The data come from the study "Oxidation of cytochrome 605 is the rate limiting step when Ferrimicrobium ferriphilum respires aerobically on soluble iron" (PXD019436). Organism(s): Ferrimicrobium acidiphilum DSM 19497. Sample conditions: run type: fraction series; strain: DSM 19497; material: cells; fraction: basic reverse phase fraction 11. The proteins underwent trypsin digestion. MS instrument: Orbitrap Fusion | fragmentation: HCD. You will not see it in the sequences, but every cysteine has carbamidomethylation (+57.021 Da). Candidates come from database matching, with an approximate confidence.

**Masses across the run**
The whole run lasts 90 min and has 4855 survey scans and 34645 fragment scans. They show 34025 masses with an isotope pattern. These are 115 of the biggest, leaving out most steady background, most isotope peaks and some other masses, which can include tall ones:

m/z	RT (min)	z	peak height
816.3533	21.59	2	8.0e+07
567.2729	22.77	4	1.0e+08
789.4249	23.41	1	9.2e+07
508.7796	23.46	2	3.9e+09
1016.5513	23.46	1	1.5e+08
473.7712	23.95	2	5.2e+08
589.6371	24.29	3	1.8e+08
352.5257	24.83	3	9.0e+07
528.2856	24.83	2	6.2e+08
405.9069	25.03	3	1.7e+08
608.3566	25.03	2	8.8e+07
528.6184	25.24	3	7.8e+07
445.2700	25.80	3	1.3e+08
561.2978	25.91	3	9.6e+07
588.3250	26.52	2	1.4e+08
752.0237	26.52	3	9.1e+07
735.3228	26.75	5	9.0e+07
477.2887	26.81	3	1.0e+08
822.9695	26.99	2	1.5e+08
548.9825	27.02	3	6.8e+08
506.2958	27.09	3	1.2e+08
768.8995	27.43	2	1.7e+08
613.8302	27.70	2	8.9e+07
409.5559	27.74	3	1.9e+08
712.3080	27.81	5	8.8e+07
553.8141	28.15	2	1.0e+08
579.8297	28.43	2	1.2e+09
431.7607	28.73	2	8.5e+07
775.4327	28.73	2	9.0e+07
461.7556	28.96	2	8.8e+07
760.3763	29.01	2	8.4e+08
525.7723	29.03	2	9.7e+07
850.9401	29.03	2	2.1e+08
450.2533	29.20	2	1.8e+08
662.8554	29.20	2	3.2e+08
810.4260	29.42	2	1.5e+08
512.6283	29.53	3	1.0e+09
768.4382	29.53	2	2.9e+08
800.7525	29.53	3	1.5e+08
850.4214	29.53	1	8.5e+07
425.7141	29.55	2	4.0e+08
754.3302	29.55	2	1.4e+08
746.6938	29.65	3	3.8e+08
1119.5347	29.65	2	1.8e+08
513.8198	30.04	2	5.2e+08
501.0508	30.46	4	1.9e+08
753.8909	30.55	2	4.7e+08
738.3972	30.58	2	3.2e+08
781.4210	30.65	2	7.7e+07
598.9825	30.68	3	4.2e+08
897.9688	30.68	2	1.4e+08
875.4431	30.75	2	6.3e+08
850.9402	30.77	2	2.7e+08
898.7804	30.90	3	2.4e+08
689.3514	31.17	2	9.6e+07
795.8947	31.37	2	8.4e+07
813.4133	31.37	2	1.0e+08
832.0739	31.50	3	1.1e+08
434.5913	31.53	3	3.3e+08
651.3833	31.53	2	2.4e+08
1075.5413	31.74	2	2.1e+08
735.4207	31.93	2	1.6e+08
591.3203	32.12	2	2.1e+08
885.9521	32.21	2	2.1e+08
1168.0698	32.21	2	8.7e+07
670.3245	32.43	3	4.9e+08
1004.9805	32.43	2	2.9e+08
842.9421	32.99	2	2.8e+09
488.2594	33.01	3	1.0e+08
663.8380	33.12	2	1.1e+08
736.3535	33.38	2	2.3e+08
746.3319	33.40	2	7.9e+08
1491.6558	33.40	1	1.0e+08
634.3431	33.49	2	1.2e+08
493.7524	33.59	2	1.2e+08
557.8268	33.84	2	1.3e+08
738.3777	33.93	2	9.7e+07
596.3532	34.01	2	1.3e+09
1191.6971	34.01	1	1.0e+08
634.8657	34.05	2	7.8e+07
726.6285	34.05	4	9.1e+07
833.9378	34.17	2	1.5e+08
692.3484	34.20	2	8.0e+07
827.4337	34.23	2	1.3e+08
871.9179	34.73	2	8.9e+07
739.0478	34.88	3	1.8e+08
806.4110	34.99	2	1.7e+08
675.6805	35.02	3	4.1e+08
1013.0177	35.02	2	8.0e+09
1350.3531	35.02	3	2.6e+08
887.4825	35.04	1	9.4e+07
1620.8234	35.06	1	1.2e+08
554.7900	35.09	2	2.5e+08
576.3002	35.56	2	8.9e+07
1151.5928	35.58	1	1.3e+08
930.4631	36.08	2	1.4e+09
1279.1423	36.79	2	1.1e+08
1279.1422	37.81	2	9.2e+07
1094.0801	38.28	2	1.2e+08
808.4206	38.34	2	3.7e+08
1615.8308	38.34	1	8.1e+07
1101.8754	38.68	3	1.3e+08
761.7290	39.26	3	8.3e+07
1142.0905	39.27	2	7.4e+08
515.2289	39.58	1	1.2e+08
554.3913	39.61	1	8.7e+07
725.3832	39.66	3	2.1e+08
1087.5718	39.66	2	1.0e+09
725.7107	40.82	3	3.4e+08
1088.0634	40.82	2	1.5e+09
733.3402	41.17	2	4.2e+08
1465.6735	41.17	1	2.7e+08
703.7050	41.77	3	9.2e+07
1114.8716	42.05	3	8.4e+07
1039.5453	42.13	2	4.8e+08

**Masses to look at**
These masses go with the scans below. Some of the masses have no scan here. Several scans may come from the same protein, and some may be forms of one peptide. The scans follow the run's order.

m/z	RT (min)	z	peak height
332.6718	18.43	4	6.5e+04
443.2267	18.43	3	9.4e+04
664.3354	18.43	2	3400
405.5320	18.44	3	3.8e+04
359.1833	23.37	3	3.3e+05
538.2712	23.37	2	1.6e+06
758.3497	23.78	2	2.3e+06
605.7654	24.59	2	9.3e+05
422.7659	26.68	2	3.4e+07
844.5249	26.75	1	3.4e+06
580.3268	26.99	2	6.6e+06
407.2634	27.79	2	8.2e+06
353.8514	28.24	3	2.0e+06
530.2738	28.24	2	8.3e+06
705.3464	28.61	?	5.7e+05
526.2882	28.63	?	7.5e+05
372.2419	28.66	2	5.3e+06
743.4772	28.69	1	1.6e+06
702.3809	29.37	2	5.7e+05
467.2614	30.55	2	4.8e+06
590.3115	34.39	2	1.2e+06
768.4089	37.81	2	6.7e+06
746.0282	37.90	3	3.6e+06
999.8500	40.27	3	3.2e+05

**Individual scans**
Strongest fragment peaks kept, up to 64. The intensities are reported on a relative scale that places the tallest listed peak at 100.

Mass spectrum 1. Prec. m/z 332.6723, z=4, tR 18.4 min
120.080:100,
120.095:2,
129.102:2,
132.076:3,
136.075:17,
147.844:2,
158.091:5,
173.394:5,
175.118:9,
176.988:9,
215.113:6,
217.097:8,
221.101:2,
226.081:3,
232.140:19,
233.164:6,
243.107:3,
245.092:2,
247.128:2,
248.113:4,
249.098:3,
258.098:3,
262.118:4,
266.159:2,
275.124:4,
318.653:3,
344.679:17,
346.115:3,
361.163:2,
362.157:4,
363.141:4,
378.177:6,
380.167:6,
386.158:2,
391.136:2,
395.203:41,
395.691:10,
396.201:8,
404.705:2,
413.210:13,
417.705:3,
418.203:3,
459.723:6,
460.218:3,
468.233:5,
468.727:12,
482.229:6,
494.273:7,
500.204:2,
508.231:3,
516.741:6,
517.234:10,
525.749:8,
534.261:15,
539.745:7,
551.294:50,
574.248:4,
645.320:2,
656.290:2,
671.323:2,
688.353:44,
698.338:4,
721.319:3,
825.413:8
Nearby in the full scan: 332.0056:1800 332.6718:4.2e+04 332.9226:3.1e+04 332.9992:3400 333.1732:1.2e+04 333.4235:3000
Annotated peaks:
* 175.118 = y1 +R
* 232.140 = y2 +G
* 395.203 = y3 +Y
* 494.273 = y4 +V
* 551.294 = y5 +G
* 688.353 = y6 +H
* 344.679 = y6 2+
* 825.413 = y7 +H
* 413.210 = y7 2+
* 534.261 = y9 2+ +NQ
* 417.705 = b7 2+
* 158.091 = y1-NH3
* 215.113 = y2-NH3
* 378.177 = y3-NH3
* 671.323 = y6-NH3
* 468.727 = y8-NH3 2+
* 525.749 = y9-NH3 2+
* 233.164 = a2
* 243.107 = int. NQ
* 247.128 = int. HH-CO
* 262.118 = int. FN
* 275.124 = int. HH
* 380.167 = int. NQH
* 120.080 = immonium F
* 136.075 = immonium Y
Proposed sequence: LFNQHHGVYGR
Posterior probability: 99%
From: Leucine-binding protein domain-containing protein (FEAC_01550, A0A0D8FY18)

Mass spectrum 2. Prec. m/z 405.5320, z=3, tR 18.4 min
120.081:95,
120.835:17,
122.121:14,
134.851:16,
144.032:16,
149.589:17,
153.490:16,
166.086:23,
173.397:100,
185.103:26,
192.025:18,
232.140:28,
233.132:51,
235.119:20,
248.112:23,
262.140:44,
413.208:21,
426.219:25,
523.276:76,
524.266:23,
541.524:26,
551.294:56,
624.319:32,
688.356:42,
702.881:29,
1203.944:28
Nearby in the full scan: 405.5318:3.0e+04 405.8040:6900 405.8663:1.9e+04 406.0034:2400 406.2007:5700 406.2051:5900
Relative to scan 1, the neutral mass is about 113.09 Da lighter. The two peak together, so the shorter may have broken off the longer in the ion source. Recurring here: that scan's y2, y5, y6 and y7 2+.
Annotated peaks:
* 232.140 = y2 +GR
* 551.294 = y5 +GVY
* 688.356 = y6 +H
* 413.208 = y7 2+ +H
* 120.081 = immonium F
Proposed sequence: FNQHHGVYGR
Posterior probability: 90%
From: Leucine-binding protein domain-containing protein (FEAC_01550, A0A0D8FY18)

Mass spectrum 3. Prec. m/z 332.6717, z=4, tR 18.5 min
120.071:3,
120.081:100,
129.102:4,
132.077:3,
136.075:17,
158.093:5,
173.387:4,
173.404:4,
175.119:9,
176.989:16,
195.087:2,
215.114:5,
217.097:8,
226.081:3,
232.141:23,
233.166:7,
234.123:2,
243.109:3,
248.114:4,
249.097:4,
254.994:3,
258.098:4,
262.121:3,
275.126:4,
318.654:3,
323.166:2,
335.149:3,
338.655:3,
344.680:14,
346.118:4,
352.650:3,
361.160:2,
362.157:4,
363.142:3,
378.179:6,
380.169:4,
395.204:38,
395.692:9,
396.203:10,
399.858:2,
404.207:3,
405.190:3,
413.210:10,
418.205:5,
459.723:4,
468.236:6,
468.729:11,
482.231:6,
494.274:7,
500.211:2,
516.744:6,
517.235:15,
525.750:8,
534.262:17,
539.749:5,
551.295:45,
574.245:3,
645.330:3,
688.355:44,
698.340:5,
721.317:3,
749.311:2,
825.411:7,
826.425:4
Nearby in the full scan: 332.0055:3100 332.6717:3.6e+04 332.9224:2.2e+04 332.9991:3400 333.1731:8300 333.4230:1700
Same precursor as scan 1 and at about the same time. Shared peaks include scan 1's y3, y4, y5, y6, y6 2+, y7, y7 2+ and y9 2+.
Annotated peaks:
* 175.119 = y1 +R
* 232.141 = y2 +G
* 395.204 = y3 +Y
* 494.274 = y4 +V
* 551.295 = y5 +G
* 688.355 = y6 +H
* 344.680 = y6 2+
* 825.411 = y7 +H
* 413.210 = y7 2+
* 534.262 = y9 2+ +NQ
* 158.093 = y1-NH3
* 215.114 = y2-NH3
* 378.179 = y3-NH3
* 468.729 = y8-NH3 2+
* 525.750 = y9-NH3 2+
* 233.166 = a2
* 195.087 = int. HG
* 234.123 = int. FN-CO
* 243.109 = int. NQ
* 262.121 = int. FN
* 275.126 = int. HH
* 380.169 = int. NQH
* 120.081 = immonium F
* 136.075 = immonium Y
Proposed sequence: LFNQHHGVYGR
Posterior probability: 99%
From: Leucine-binding protein domain-containing protein (FEAC_01550, A0A0D8FY18)

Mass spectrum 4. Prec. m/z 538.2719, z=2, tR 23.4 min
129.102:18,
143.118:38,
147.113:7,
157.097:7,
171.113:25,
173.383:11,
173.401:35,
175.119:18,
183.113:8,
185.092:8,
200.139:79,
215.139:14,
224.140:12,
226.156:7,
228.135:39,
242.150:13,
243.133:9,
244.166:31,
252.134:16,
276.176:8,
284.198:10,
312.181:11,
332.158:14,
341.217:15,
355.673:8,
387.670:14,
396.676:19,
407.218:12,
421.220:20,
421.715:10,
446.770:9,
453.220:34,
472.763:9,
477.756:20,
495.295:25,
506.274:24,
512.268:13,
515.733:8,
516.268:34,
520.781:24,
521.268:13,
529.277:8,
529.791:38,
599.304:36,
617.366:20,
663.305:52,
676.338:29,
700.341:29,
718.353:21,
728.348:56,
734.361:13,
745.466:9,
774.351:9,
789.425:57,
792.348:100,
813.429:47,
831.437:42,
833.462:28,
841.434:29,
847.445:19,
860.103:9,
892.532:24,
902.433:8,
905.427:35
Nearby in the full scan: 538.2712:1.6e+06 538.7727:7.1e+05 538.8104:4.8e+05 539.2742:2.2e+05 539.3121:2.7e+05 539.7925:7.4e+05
Annotated peaks:
* 175.119 = y1 +R
* 312.181 = y2 +H
* 516.268 = y4 +GF
* 663.305 = y5 +M[Oxidation]
* 332.158 = y5 2+
* 792.348 = y6 +E
* 396.676 = y6 2+
* 905.427 = y7 +I
* 453.220 = y7 2+
* 171.113 = b2 +GL
* 284.198 = b3 +I
* 599.304 = y5-CH4SO
* 728.348 = y6-CH4SO
* 387.670 = y6-H2O 2+
* 841.434 = y7-CH4SO
* 421.220 = y7-CH4SO 2+
* 143.118 = a2
* 506.274 = prec-CH4SO 2+
Proposed sequence: GLIEM[Oxidation]GFHR
Posterior probability: 99%
From: Beta-ketoacyl-[acyl-carrier-protein] synthase III (fabH, A0A0D8FRN1)

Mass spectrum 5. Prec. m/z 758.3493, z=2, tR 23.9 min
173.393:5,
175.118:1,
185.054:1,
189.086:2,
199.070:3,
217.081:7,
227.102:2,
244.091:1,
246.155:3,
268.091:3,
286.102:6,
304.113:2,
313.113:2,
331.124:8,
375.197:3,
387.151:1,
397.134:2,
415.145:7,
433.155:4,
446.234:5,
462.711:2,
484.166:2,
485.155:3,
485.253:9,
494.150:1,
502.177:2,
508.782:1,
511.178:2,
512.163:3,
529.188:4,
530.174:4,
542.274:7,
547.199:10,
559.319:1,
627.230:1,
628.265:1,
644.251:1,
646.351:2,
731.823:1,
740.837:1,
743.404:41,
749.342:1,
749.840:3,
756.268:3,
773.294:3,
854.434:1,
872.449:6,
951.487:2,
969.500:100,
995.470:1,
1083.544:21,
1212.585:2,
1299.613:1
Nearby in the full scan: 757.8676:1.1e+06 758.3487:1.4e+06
Annotated peaks: -
Proposed sequence: unidentified

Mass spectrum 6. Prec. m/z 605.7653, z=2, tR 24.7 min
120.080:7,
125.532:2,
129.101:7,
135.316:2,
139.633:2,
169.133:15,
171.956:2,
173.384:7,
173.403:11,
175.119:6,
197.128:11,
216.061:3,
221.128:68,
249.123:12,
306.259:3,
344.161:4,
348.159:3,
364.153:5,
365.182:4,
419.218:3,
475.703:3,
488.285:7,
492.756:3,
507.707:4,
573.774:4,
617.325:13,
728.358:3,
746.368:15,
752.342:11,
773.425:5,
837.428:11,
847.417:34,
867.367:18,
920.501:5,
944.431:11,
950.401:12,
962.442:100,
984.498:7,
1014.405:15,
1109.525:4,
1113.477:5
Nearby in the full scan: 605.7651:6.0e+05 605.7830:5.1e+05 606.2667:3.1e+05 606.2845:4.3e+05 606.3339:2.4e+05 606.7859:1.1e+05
Annotated peaks: -
Proposed sequence: unassigned

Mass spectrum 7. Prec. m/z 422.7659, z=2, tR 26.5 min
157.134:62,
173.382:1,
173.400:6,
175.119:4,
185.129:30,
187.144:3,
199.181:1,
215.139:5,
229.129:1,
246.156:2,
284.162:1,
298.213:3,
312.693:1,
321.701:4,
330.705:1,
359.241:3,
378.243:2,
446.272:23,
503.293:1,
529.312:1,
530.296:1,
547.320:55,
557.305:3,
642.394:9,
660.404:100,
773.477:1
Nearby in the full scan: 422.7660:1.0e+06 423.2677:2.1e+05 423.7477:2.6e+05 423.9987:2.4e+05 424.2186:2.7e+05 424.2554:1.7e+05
Annotated peaks:
* 175.119 = y1 +R
* 246.156 = y2 +A
* 359.241 = y3 +L
* 446.272 = y4 +S
* 547.320 = y5 +T
* 660.404 = y6 +L
* 330.705 = y6 2+
* 185.129 = b2 +AI
* 298.213 = b3 +L
* 229.129 = y2-NH3
* 529.312 = y5-H2O
* 530.296 = y5-NH3
* 642.394 = y6-H2O
* 321.701 = y6-H2O 2+
* 378.243 = y7-H2O 2+
* 157.134 = a2
* 187.144 = int. LT-CO
* 215.139 = int. LT
Proposed sequence: AILTSLAR
Posterior probability: 99%
From: Leucine-binding protein domain-containing protein (FEAC_01550, A0A0D8FY18)

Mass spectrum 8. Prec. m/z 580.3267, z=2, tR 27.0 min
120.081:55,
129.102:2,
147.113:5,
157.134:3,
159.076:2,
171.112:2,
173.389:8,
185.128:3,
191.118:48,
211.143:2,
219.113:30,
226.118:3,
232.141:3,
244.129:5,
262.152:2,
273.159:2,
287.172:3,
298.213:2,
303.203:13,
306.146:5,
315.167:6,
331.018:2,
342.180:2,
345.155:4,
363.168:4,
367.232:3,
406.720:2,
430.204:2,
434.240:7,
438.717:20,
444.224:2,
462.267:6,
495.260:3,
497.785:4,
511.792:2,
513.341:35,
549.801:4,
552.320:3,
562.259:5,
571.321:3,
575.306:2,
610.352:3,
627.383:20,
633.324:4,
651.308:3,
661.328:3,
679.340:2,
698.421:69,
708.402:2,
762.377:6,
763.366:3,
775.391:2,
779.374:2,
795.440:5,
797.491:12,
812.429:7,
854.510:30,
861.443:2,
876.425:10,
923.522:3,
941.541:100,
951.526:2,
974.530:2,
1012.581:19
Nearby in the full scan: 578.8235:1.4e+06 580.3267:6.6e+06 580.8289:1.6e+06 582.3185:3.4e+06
Annotated peaks:
* 147.113 = y1 +K
* 303.203 = y3 +GV
* 513.341 = y5 +PI
* 627.383 = y6 +N
* 698.421 = y7 +A
* 797.491 = y8 +V
* 854.510 = y9 +G
* 941.541 = y10 +S
* 1012.581 = y11 +A
* 219.113 = b2 +FA
* 306.146 = b3 +S
* 363.168 = b4 +G
* 129.102 = y1-H2O
* 610.352 = y6-NH3
* 462.267 = y10-H2O 2+
* 497.785 = y11-H2O 2+
* 345.155 = b4-H2O
* 444.224 = b5-H2O
* 191.118 = a2
* 571.321 = prec-H2O 2+
* 159.076 = int. AS
* 171.112 = int. VA
* 211.143 = int. PI
* 226.118 = int. SGV-H2O
* 244.129 = int. SGV
* 315.167 = int. ASGV
* 342.180 = int. GVAN
* 367.232 = int. PIGV
* 120.081 = immonium F
Proposed sequence: FASGVANPIGVK
Posterior probability: 99%
From: Phospho-2-dehydro-3-deoxyheptonate aldolase (aroH1, A0A0D8FY20)

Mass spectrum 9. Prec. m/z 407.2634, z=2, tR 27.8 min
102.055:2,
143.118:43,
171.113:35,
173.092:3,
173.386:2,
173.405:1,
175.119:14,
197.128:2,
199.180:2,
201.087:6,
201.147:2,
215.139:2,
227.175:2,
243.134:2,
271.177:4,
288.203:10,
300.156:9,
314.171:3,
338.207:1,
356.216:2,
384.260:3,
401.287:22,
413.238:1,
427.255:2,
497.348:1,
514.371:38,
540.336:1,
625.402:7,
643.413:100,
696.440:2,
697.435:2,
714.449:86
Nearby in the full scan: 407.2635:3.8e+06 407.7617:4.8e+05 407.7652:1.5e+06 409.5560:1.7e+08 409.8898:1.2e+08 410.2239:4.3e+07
Annotated peaks:
* 175.119 = y1 +R
* 288.203 = y2 +I
* 401.287 = y3 +L
* 514.371 = y4 +L
* 643.413 = y5 +E
* 714.449 = y6 +A
* 171.113 = b2 +VA
* 300.156 = b3 +E
* 413.238 = b4 +L
* 271.177 = y2-NH3
* 384.260 = y3-NH3
* 497.348 = y4-NH3
* 625.402 = y5-H2O
* 696.440 = y6-H2O
* 143.118 = a2
* 173.092 = int. AE-CO
* 199.180 = int. LL-CO
* 201.087 = int. AE
* 215.139 = int. EL-CO
* 227.175 = int. LL
* 243.134 = int. EL
* 314.171 = int. AEL
* 338.207 = int. ELL-H2O
* 356.216 = int. ELL
* 427.255 = int. AELL
* 102.055 = immonium E
Proposed sequence: VAELLIR
Posterior probability: 99%
From: Phospho-2-dehydro-3-deoxyheptonate aldolase (aroH1, A0A0D8FY20)

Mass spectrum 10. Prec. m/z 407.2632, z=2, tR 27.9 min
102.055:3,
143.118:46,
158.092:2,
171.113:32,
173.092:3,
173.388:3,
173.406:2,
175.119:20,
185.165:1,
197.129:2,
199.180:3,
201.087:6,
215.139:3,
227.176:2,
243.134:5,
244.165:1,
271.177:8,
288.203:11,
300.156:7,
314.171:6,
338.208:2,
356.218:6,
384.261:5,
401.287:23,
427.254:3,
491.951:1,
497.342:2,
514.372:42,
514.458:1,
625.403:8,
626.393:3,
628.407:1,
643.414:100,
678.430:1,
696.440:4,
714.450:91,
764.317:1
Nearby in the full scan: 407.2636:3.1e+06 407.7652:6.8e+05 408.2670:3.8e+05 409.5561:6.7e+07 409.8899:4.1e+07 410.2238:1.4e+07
The same precursor as scan 9 and at about the same time. The peaks in common include that scan's b2, b3, y1, y2, y3, y4, y5 and y6.
Annotated peaks:
* 175.119 = y1 +R
* 288.203 = y2 +I
* 401.287 = y3 +L
* 514.372 = y4 +L
* 643.414 = y5 +E
* 714.450 = y6 +A
* 171.113 = b2 +VA
* 300.156 = b3 +E
* 158.092 = y1-NH3
* 271.177 = y2-NH3
* 384.261 = y3-NH3
* 497.342 = y4-NH3
* 625.403 = y5-H2O
* 626.393 = y5-NH3
* 696.440 = y6-H2O
* 143.118 = a2
* 173.092 = int. AE-CO
* 199.180 = int. LL-CO
* 201.087 = int. AE
* 215.139 = int. EL-CO
* 227.176 = int. LL
* 243.134 = int. EL
* 314.171 = int. AEL
* 338.208 = int. ELL-H2O
* 356.218 = int. ELL
* 427.254 = int. AELL
* 102.055 = immonium E
Proposed sequence: VAELLIR
Posterior probability: 99%
From: Phospho-2-dehydro-3-deoxyheptonate aldolase (aroH1, A0A0D8FY20)

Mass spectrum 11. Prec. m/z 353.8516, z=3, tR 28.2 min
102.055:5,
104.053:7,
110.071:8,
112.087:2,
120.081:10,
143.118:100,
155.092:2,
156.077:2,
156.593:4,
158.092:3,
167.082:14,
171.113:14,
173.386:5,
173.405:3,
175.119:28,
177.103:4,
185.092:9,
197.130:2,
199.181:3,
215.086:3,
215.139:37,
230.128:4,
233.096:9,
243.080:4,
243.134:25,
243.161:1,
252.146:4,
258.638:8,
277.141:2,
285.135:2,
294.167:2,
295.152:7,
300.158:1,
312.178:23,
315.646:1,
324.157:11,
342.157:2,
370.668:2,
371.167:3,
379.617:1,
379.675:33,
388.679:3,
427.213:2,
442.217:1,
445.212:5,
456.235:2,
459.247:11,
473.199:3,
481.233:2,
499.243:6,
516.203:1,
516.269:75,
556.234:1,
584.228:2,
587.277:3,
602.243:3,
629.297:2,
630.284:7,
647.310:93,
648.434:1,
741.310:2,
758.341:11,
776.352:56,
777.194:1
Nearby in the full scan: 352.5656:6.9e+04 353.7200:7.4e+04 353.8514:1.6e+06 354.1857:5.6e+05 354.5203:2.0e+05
Compared with scan 4, the neutral mass is about 16.00 Da lighter. Recurring here: scan 4's b2, y1, y2 and y4. Shifted by that mass, divided by the ion's charge: scan 4's y5 to 647.310, y5 2+ to 324.157, y6 to 776.352, y6 2+ to 388.679.
Annotated peaks:
* 175.119 = y1 +R
* 312.178 = y2 +H
* 156.593 = y2 2+
* 459.247 = y3 +F
* 230.128 = y3 2+
* 516.269 = y4 +G
* 258.638 = y4 2+
* 647.310 = y5 +M
* 324.157 = y5 2+
* 776.352 = y6 +E
* 388.679 = y6 2+
* 171.113 = b2 +GL
* 158.092 = y1-NH3
* 294.167 = y2-H2O
* 295.152 = y2-NH3
* 442.217 = y3-NH3
* 499.243 = y4-NH3
* 630.284 = y5-NH3
* 315.646 = y5-NH3 2+
* 758.341 = y6-H2O
* 379.675 = y6-H2O 2+
* 143.118 = a2
* 215.139 = int. IE-CO
* 243.134 = int. IE
* 285.135 = int. FH
* 342.157 = int. GFH
* 473.199 = int. MGFH
* 102.055 = immonium E
* 104.053 = immonium M
* 110.071 = immonium H
* 112.087 = immonium R-NH3
* 120.081 = immonium F
Proposed sequence: GLIEMGFHR
Posterior probability: 99%
From: Beta-ketoacyl-[acyl-carrier-protein] synthase III (fabH, A0A0D8FRN1)

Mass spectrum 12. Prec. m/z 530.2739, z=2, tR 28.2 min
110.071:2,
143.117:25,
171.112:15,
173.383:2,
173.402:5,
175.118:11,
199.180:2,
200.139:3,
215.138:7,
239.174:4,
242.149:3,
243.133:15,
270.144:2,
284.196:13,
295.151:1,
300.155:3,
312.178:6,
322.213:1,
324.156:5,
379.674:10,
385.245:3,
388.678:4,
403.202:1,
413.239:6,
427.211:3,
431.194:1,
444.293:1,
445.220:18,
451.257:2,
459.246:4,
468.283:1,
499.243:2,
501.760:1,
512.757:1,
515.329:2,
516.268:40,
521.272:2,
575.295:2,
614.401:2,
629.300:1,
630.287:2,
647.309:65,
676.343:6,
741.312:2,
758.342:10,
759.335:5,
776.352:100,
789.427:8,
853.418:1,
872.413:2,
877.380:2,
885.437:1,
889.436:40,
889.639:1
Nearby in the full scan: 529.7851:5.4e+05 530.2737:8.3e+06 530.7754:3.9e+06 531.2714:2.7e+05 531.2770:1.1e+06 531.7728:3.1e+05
Same neutral mass as scan 11, at another charge and at about the same time. The peaks in common include that scan's y1, y2, y3, y4, y5, y5 2+, y6 and y6 2+.
Annotated peaks:
* 175.118 = y1 +R
* 312.178 = y2 +H
* 459.246 = y3 +F
* 516.268 = y4 +G
* 647.309 = y5 +M
* 324.156 = y5 2+
* 776.352 = y6 +E
* 388.678 = y6 2+
* 889.436 = y7 +I
* 445.220 = y7 2+
* 501.760 = y8 2+ +L
* 171.112 = b2 +GL
* 284.196 = b3 +I
* 413.239 = b4 +E
* 885.437 = b8
* 295.151 = y2-NH3
* 499.243 = y4-NH3
* 630.287 = y5-NH3
* 758.342 = y6-H2O
* 379.674 = y6-H2O 2+
* 872.413 = y7-NH3
* 143.117 = a2
* 385.245 = a4
* 521.272 = prec-H2O 2+
* 215.138 = int. IE-CO
* 243.133 = int. IE
* 431.194 = int. IEMG
* 110.071 = immonium H
Proposed sequence: GLIEMGFHR
Posterior probability: 99%
From: Beta-ketoacyl-[acyl-carrier-protein] synthase III (fabH, A0A0D8FRN1)

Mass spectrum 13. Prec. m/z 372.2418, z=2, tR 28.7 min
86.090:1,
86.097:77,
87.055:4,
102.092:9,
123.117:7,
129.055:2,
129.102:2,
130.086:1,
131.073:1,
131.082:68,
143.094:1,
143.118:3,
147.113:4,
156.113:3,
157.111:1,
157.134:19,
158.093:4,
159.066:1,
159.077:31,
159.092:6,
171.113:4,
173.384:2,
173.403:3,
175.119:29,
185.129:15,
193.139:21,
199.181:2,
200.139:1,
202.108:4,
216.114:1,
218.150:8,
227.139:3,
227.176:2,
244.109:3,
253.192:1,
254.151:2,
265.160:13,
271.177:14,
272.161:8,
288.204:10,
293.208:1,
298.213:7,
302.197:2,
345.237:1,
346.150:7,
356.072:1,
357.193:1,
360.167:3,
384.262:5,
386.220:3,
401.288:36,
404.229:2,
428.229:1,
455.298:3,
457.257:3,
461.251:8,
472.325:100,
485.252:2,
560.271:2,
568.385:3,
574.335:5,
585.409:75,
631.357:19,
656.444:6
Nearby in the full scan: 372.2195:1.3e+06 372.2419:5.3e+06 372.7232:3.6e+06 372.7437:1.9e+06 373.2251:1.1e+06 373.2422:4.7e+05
Annotated peaks:
* 175.119 = y1 +R
* 288.204 = y2 +L
* 401.288 = y3 +L
* 472.325 = y4 +A
* 585.409 = y5 +L
* 293.208 = y5 2+
* 656.444 = y6 +A
* 159.077 = b2 +SA
* 272.161 = b3 +L
* 158.093 = y1-NH3
* 271.177 = y2-NH3
* 384.262 = y3-NH3
* 455.298 = y4-NH3
* 568.385 = y5-NH3
* 254.151 = b3-H2O
* 131.082 = a2
* 157.134 = int. AL-CO
* 185.129 = int. AL
* 199.181 = int. LL-CO
* 227.176 = int. LL
* 298.213 = int. LAL
* 86.097 = immonium L/I
Proposed sequence: SALALLR
Posterior probability: 95%
From: Chromosome partition protein Smc (smc4, A0A0D8FQF5)

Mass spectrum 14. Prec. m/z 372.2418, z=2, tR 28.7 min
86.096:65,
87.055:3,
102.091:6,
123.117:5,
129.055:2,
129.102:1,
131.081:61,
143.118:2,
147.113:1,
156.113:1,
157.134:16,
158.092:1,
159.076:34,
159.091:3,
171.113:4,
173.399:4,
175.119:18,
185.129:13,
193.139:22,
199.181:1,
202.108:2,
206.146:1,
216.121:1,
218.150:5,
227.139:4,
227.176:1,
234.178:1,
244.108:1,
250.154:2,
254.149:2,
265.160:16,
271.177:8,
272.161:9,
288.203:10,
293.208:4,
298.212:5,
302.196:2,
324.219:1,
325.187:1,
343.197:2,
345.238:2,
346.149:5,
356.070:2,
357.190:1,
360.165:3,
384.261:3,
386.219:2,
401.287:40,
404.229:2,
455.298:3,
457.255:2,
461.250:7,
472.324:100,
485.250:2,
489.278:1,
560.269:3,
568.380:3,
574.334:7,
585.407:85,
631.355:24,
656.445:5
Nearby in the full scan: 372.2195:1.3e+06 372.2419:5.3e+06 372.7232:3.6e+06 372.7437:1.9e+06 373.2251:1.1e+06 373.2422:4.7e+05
Same precursor as scan 13 and at about the same time. Recurring here: scan 13's b3, y1, y2, y3, y4, y5, y5 2+ and y6.
Annotated peaks:
* 175.119 = y1 +R
* 288.203 = y2 +L
* 401.287 = y3 +L
* 472.324 = y4 +A
* 585.407 = y5 +L
* 293.208 = y5 2+
* 656.445 = y6 +A
* 159.076 = b2 +SA
* 272.161 = b3 +L
* 343.197 = b4 +A
* 158.092 = y1-NH3
* 271.177 = y2-NH3
* 384.261 = y3-NH3
* 455.298 = y4-NH3
* 568.380 = y5-NH3
* 254.149 = b3-H2O
* 325.187 = b4-H2O
* 131.081 = a2
* 157.134 = int. AL-CO
* 185.129 = int. AL
* 199.181 = int. LL-CO
* 227.176 = int. LL
* 298.212 = int. LAL
* 86.096 = immonium L/I
Proposed sequence: SALALLR
Posterior probability: 95%
From: Chromosome partition protein Smc (smc4, A0A0D8FQF5)

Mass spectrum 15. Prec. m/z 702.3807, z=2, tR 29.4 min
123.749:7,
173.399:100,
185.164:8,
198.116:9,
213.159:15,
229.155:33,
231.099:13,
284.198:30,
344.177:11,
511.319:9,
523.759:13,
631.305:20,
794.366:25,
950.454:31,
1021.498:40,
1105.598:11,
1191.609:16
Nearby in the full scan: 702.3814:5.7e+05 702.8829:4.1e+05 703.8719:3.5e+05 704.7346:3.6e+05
Annotated peaks:
* 631.305 = y7
* 794.366 = y8 +Y
* 950.454 = y10 +GV
* 1021.498 = y11 +A
* 1191.609 = y13 +AV
* 213.159 = b2 +VL
* 284.198 = b3 +A
* 511.319 = b6 +VAG
* 185.164 = a2
Proposed sequence: VLAVAGVYGPN[Deamidated]ASGK
Posterior probability: 90%
From: Chromosome partition protein Smc (smc4, A0A0D8FQF5)

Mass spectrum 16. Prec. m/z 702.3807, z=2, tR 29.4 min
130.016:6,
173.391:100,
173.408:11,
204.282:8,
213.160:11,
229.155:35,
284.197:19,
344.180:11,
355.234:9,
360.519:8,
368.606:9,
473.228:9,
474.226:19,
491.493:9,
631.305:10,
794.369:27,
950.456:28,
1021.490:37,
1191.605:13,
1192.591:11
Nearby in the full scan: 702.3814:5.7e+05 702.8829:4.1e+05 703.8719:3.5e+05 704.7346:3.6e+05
The same precursor as scan 15 and at about the same time. Shared peaks include that scan's b2, b3, y7, y8, y10, y11 and y13.
Annotated peaks:
* 631.305 = y7
* 794.369 = y8 +Y
* 950.456 = y10 +GV
* 1021.490 = y11 +A
* 1191.605 = y13 +AV
* 213.160 = b2 +VL
* 284.197 = b3 +A
* 355.234 = int. LAVA
Proposed sequence: VLAVAGVYGPN[Deamidated]ASGK
Posterior probability: 80%
From: Chromosome partition protein Smc (smc4, A0A0D8FQF5), if the peptide is right

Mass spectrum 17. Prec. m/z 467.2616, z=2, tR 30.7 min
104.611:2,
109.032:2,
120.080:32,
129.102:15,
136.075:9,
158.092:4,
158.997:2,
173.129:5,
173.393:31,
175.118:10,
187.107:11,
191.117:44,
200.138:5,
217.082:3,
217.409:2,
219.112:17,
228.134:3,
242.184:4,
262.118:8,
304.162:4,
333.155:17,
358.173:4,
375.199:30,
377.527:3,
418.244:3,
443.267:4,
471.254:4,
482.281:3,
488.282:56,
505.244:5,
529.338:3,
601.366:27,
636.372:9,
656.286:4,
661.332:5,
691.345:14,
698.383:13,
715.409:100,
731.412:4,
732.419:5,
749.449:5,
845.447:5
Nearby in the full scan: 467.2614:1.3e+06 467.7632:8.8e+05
Annotated peaks:
* 175.118 = y1 +R
* 304.162 = y2 +E
* 375.199 = y3 +A
* 488.282 = y4 +L
* 601.366 = y5 +L
* 715.409 = y6 +N
* 219.112 = b2 +AF
* 333.155 = b3 +N
* 158.092 = y1-NH3
* 358.173 = y3-NH3
* 471.254 = y4-NH3
* 698.383 = y6-NH3
* 845.447 = y7-NH3
* 191.117 = a2
* 200.138 = int. NL-CO
* 228.134 = int. NL
* 262.118 = int. FN
* 120.080 = immonium F
Proposed sequence: AFNLLAER
Posterior probability: 99%
From: Chromosome partition protein Smc (smc4, A0A0D8FQF5)

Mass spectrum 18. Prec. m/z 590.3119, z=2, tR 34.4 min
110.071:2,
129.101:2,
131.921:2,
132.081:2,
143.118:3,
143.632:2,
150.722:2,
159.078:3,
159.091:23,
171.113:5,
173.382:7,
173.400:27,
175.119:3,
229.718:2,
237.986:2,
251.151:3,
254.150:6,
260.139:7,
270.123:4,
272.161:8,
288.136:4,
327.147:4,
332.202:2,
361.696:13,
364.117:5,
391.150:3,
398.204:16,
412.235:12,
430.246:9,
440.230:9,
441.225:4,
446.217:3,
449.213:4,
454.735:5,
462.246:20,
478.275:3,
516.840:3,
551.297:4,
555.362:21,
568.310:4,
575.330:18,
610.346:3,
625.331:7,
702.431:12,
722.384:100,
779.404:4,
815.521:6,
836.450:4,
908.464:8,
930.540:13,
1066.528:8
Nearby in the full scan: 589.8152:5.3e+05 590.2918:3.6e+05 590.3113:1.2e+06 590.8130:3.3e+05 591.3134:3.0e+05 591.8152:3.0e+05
Annotated peaks:
* 398.204 = y3 +HIE
* 568.310 = y5 +GI
* 625.331 = y6 +G
* 722.384 = y7 +P
* 361.696 = y7 2+
* 908.464 = y8 +W
* 454.735 = y8 2+
* 1066.528 = y10 +GT
* 171.113 = b2 +LG
* 272.161 = b3 +T
* 254.150 = b3-H2O
* 440.230 = b4-H2O
* 143.118 = a2
* 159.078 = int. GT
* 251.151 = int. IH
* 260.139 = int. TW-CO
* 270.123 = int. TW-H2O
* 288.136 = int. TW
* 462.246 = int. PGGIH
* 575.330 = int. PGGIHI
* 110.071 = immonium H
* 159.091 = immonium W
Proposed sequence: LGTWPGGIHIE
Posterior probability: 99%
From: Phospho-2-dehydro-3-deoxyheptonate aldolase (aroH1, A0A0D8FY20)

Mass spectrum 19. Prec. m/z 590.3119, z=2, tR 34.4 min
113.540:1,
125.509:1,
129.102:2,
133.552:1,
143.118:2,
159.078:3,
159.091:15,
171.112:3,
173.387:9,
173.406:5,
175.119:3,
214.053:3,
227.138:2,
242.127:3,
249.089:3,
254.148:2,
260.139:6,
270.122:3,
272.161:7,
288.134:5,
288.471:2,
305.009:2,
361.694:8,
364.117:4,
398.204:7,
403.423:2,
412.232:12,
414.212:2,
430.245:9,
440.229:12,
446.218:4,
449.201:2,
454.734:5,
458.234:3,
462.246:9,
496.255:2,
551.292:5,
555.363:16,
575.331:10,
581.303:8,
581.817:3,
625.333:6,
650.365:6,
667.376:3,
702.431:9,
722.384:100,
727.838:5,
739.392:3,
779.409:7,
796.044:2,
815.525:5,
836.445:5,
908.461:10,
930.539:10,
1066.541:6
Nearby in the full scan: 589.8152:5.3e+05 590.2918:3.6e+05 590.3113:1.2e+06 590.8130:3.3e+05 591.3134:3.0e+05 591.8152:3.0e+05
The same precursor as scan 18 and at about the same time. Recurring here: scan 18's b3, y3, y6, y7, y7 2+, y8, y8 2+ and y10.
Annotated peaks:
* 398.204 = y3 +HIE
* 625.333 = y6 +GGI
* 722.384 = y7 +P
* 361.694 = y7 2+
* 908.461 = y8 +W
* 454.734 = y8 2+
* 1066.541 = y10 +GT
* 171.112 = b2 +LG
* 272.161 = b3 +T
* 496.255 = y9-H2O 2+
* 254.148 = b3-H2O
* 440.229 = b4-H2O
* 143.118 = a2
* 581.303 = prec-H2O 2+
* 159.078 = int. GT
* 260.139 = int. TW-CO
* 270.122 = int. TW-H2O
* 288.134 = int. TW
* 462.246 = int. PGGIH
* 575.331 = int. PGGIHI
* 159.091 = immonium W
Proposed sequence: LGTWPGGIHIE
Posterior probability: 99%
From: Phospho-2-dehydro-3-deoxyheptonate aldolase (aroH1, A0A0D8FY20)

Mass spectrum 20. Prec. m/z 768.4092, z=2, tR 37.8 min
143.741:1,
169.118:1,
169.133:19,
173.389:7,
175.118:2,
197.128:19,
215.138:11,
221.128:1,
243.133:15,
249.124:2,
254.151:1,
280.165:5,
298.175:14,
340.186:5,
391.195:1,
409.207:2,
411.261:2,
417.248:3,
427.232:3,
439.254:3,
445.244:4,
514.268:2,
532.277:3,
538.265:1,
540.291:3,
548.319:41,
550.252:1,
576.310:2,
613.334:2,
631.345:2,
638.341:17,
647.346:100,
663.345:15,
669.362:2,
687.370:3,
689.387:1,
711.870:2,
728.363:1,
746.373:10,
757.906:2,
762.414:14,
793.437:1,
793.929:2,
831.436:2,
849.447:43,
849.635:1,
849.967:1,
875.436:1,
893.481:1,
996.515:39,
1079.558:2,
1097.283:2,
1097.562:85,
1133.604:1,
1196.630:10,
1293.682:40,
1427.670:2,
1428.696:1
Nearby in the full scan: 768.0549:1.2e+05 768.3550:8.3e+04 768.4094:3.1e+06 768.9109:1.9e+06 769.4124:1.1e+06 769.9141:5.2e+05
Annotated peaks:
* 175.118 = y1 +R
* 548.319 = y4 +PYL
* 663.345 = y5 +D
* 762.414 = y6 +V
* 849.447 = y7 +S
* 996.515 = y8 +F
* 1097.562 = y9 +T
* 1196.630 = y10 +V
* 1293.682 = y11 +P
* 647.346 = y11 2+
* 711.870 = y12 2+ +E
* 243.133 = b2 +IE
* 340.186 = b3 +P
* 439.254 = b4 +V
* 687.370 = b6 +TF
* 831.436 = y7-H2O
* 1079.558 = y9-H2O
* 638.341 = y11-H2O 2+
* 669.362 = b6-H2O
* 215.138 = a2
* 411.261 = a4
* 169.133 = int. PV-CO
* 197.128 = int. PV
* 221.128 = int. TF-CO
* 249.124 = int. TF
* 280.165 = int. PVT-H2O
* 298.175 = int. PVT
* 445.244 = int. PVTF
* 532.277 = int. PVTFS
* 631.345 = int. PVTFSV
Proposed sequence: IEPVTFSVDPYLR
Posterior probability: 99%
From: Putative NADP-dependent oxidoreductase YfmJ (yfmJ, A0A0D8FYT8)

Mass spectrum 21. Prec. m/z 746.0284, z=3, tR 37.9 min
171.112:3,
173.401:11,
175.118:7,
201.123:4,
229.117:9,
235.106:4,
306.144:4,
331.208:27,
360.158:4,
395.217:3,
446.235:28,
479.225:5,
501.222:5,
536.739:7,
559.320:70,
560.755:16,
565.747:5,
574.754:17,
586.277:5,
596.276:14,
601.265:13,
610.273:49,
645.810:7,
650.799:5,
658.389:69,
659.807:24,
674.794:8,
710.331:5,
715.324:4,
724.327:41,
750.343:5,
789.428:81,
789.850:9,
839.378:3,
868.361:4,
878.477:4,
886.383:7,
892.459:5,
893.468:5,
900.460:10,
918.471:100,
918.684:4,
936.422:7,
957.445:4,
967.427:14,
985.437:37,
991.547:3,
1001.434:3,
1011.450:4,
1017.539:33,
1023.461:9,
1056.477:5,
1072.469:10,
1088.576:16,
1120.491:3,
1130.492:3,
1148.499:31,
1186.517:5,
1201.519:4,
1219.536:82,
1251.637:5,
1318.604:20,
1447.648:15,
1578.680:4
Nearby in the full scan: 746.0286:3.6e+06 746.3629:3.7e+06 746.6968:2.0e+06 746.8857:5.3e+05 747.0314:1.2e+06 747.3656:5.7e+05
Annotated peaks:
* 175.118 = y1 +R
* 331.208 = y3 +GV
* 446.235 = y4 +D
* 559.320 = y5 +I
* 658.389 = y6 +V
* 789.428 = y7 +M
* 395.217 = y7 2+
* 918.471 = y8 +E
* 1017.539 = y9 +V
* 1088.576 = y10 +A
* 1251.637 = y11 +Y
* 985.437 = b10
* 1148.499 = b11 +Y
* 574.754 = b11 2+
* 1219.536 = b12 +A
* 610.273 = b12 2+
* 1318.604 = b13 +V
* 659.807 = b13 2+
* 1447.648 = b14 +E
* 724.327 = b14 2+
* 1578.680 = b15 +M
* 789.850 = b15 2+
* 839.378 = b16 2+ +V
* 900.460 = y8-H2O
* 868.361 = b9-H2O
* 967.427 = b10-H2O
* 1130.492 = b11-H2O
* 565.747 = b11-H2O 2+
* 1201.519 = b12-H2O
* 601.265 = b12-H2O 2+
* 650.799 = b13-H2O 2+
* 715.324 = b14-H2O 2+
* 306.144 = a3
* 957.445 = a10
* 171.112 = int. AV
* 201.123 = int. VE-CO
* 229.117 = int. VE
* 235.106 = int. YA
* 360.158 = int. VEM
Proposed sequence: FGEGPHSSSVYAVEMVIDGVR
Posterior probability: 99%
From: Chromosome partition protein Smc (smc4, A0A0D8FQF5)
Further peaks fit a co-eluting peptide: SAFYSWASNMEAK/2 at m/z 746.33, with y7 750.343, y8 936.422, y9 1023.461, y10 1186.517

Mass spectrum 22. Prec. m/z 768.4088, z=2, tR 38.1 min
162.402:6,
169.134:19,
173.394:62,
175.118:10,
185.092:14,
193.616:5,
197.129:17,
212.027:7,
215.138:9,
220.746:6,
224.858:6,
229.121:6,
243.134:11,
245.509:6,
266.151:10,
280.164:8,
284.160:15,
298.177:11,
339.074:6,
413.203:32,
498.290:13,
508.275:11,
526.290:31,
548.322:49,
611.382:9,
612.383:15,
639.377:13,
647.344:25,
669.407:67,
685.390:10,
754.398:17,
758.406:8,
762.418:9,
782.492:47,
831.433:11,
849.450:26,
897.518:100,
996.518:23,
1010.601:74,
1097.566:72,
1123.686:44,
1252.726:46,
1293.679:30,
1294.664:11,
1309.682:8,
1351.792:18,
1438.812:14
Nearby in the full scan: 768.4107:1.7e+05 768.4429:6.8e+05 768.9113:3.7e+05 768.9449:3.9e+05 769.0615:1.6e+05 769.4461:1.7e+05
The same precursor as scan 20 and at about the same time. Recurring here: that scan's y1, y4, y6, y7, y8, y9, y11 and y11 2+.
Annotated peaks:
* 175.118 = y1 +R
* 548.322 = y4 +PYL
* 762.418 = y6 +VD
* 849.450 = y7 +S
* 996.518 = y8 +F
* 1097.566 = y9 +T
* 1293.679 = y11 +PV
* 647.344 = y11 2+
* 243.134 = b2 +IE
* 831.433 = y7-H2O
* 215.138 = a2
* 298.177 = int. PVT
Proposed sequence: IEPVTFSVDPYLR
Posterior probability: 99%
From: Putative NADP-dependent oxidoreductase YfmJ (yfmJ, A0A0D8FYT8)

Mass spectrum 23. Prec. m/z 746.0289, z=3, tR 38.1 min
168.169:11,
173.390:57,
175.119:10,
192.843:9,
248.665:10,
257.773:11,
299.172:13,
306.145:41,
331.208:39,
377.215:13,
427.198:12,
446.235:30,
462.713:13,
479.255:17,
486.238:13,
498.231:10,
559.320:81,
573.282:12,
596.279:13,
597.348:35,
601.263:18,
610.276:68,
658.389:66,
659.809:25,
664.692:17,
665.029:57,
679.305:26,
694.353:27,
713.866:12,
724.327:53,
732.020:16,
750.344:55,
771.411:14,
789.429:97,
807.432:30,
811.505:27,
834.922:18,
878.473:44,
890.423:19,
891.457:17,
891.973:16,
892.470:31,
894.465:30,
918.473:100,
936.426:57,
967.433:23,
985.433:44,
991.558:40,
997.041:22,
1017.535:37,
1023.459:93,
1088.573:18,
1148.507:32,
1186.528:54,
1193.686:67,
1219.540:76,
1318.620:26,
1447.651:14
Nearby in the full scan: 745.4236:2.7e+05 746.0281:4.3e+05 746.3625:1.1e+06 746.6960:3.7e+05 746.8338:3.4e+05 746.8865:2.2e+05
Same precursor as scan 21 and at about the same time. Recurring here: that scan's y3, y4, y5, y6, y7, y8, y9 and y10.
Annotated peaks:
* 175.119 = y1 +R
* 331.208 = y3 +GV
* 446.235 = y4 +D
* 559.320 = y5 +I
* 658.389 = y6 +V
* 789.429 = y7 +M
* 918.473 = y8 +E
* 1017.535 = y9 +V
* 1088.573 = y10 +A
* 985.433 = b10
* 1148.507 = b11 +Y
* 1219.540 = b12 +A
* 610.276 = b12 2+
* 1318.620 = b13 +V
* 659.809 = b13 2+
* 1447.651 = b14 +E
* 724.327 = b14 2+
* 771.411 = y7-H2O
* 967.433 = b10-H2O
* 601.263 = b12-H2O 2+
* 306.145 = a3
Proposed sequence: FGEGPHSSSVYAVEMVIDGVR
Posterior probability: 99%
From: Chromosome partition protein Smc (smc4, A0A0D8FQF5)
Further peaks fit a co-eluting peptide: SADDLLAITNFGQK/2 at m/z 746.89, with y6 694.353, y7 807.432, y8 878.473, y9 991.558

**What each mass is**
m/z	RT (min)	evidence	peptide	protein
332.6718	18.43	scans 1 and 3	LFNQHHGVYGR	Leucine-binding protein domain-containing protein (A0A0D8FY18)
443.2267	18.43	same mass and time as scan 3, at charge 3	LFNQHHGVYGR	Leucine-binding protein domain-containing protein (A0A0D8FY18)
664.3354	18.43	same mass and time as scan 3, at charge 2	LFNQHHGVYGR	Leucine-binding protein domain-containing protein (A0A0D8FY18)
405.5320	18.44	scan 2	FNQHHGVYGR	Leucine-binding protein domain-containing protein (A0A0D8FY18)
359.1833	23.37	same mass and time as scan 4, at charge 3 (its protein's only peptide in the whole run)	GLIEM[Oxidation]GFHR	fabH (rests on one peptide)
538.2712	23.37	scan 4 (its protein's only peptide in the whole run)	GLIEM[Oxidation]GFHR	fabH (rests on one peptide)
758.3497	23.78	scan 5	not assigned	-
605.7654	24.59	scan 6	not assigned	-
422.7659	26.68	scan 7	AILTSLAR	Leucine-binding protein domain-containing protein (A0A0D8FY18)
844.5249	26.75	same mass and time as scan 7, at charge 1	AILTSLAR	Leucine-binding protein domain-containing protein (A0A0D8FY18)
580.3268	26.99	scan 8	FASGVANPIGVK	aroH1
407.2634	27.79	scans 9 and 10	VAELLIR	aroH1
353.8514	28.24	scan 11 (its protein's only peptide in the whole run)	GLIEMGFHR	fabH (rests on one peptide)
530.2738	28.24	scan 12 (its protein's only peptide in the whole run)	GLIEMGFHR	fabH (rests on one peptide)
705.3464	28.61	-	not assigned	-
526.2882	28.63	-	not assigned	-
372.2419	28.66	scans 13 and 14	SALALLR	smc4
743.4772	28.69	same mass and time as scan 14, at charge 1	SALALLR	smc4
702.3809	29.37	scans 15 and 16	VLAVAGVYGPN[Deamidated]ASGK	smc4
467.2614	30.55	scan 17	AFNLLAER	smc4
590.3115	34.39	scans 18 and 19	LGTWPGGIHIE	aroH1
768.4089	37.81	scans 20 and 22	IEPVTFSVDPYLR	yfmJ
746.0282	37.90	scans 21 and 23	FGEGPHSSSVYAVEMVIDGVR	smc4
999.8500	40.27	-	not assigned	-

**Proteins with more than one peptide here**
- Scans 1, 2, 3 and 7: 3 peptides of Leucine-binding protein domain-containing protein (FEAC_01550, A0A0D8FY18). These scans cover residues 73-83 and 334-341 of its 392 residues.
- Scans 8, 9, 10, 18 and 19: 3 peptides of Phospho-2-dehydro-3-deoxyheptonate aldolase (aroH1, A0A0D8FY20). These scans cover residues 280-291, 386-396 and 441-447 of its 447 residues.
- Scans 13, 14, 15, 17, 21 and 23: 4 peptides of Chromosome partition protein Smc (smc4, A0A0D8FQF5). These scans cover residues 13-35, 67-87 and 221-227 of its 414 residues. Scan 16 may belong here too.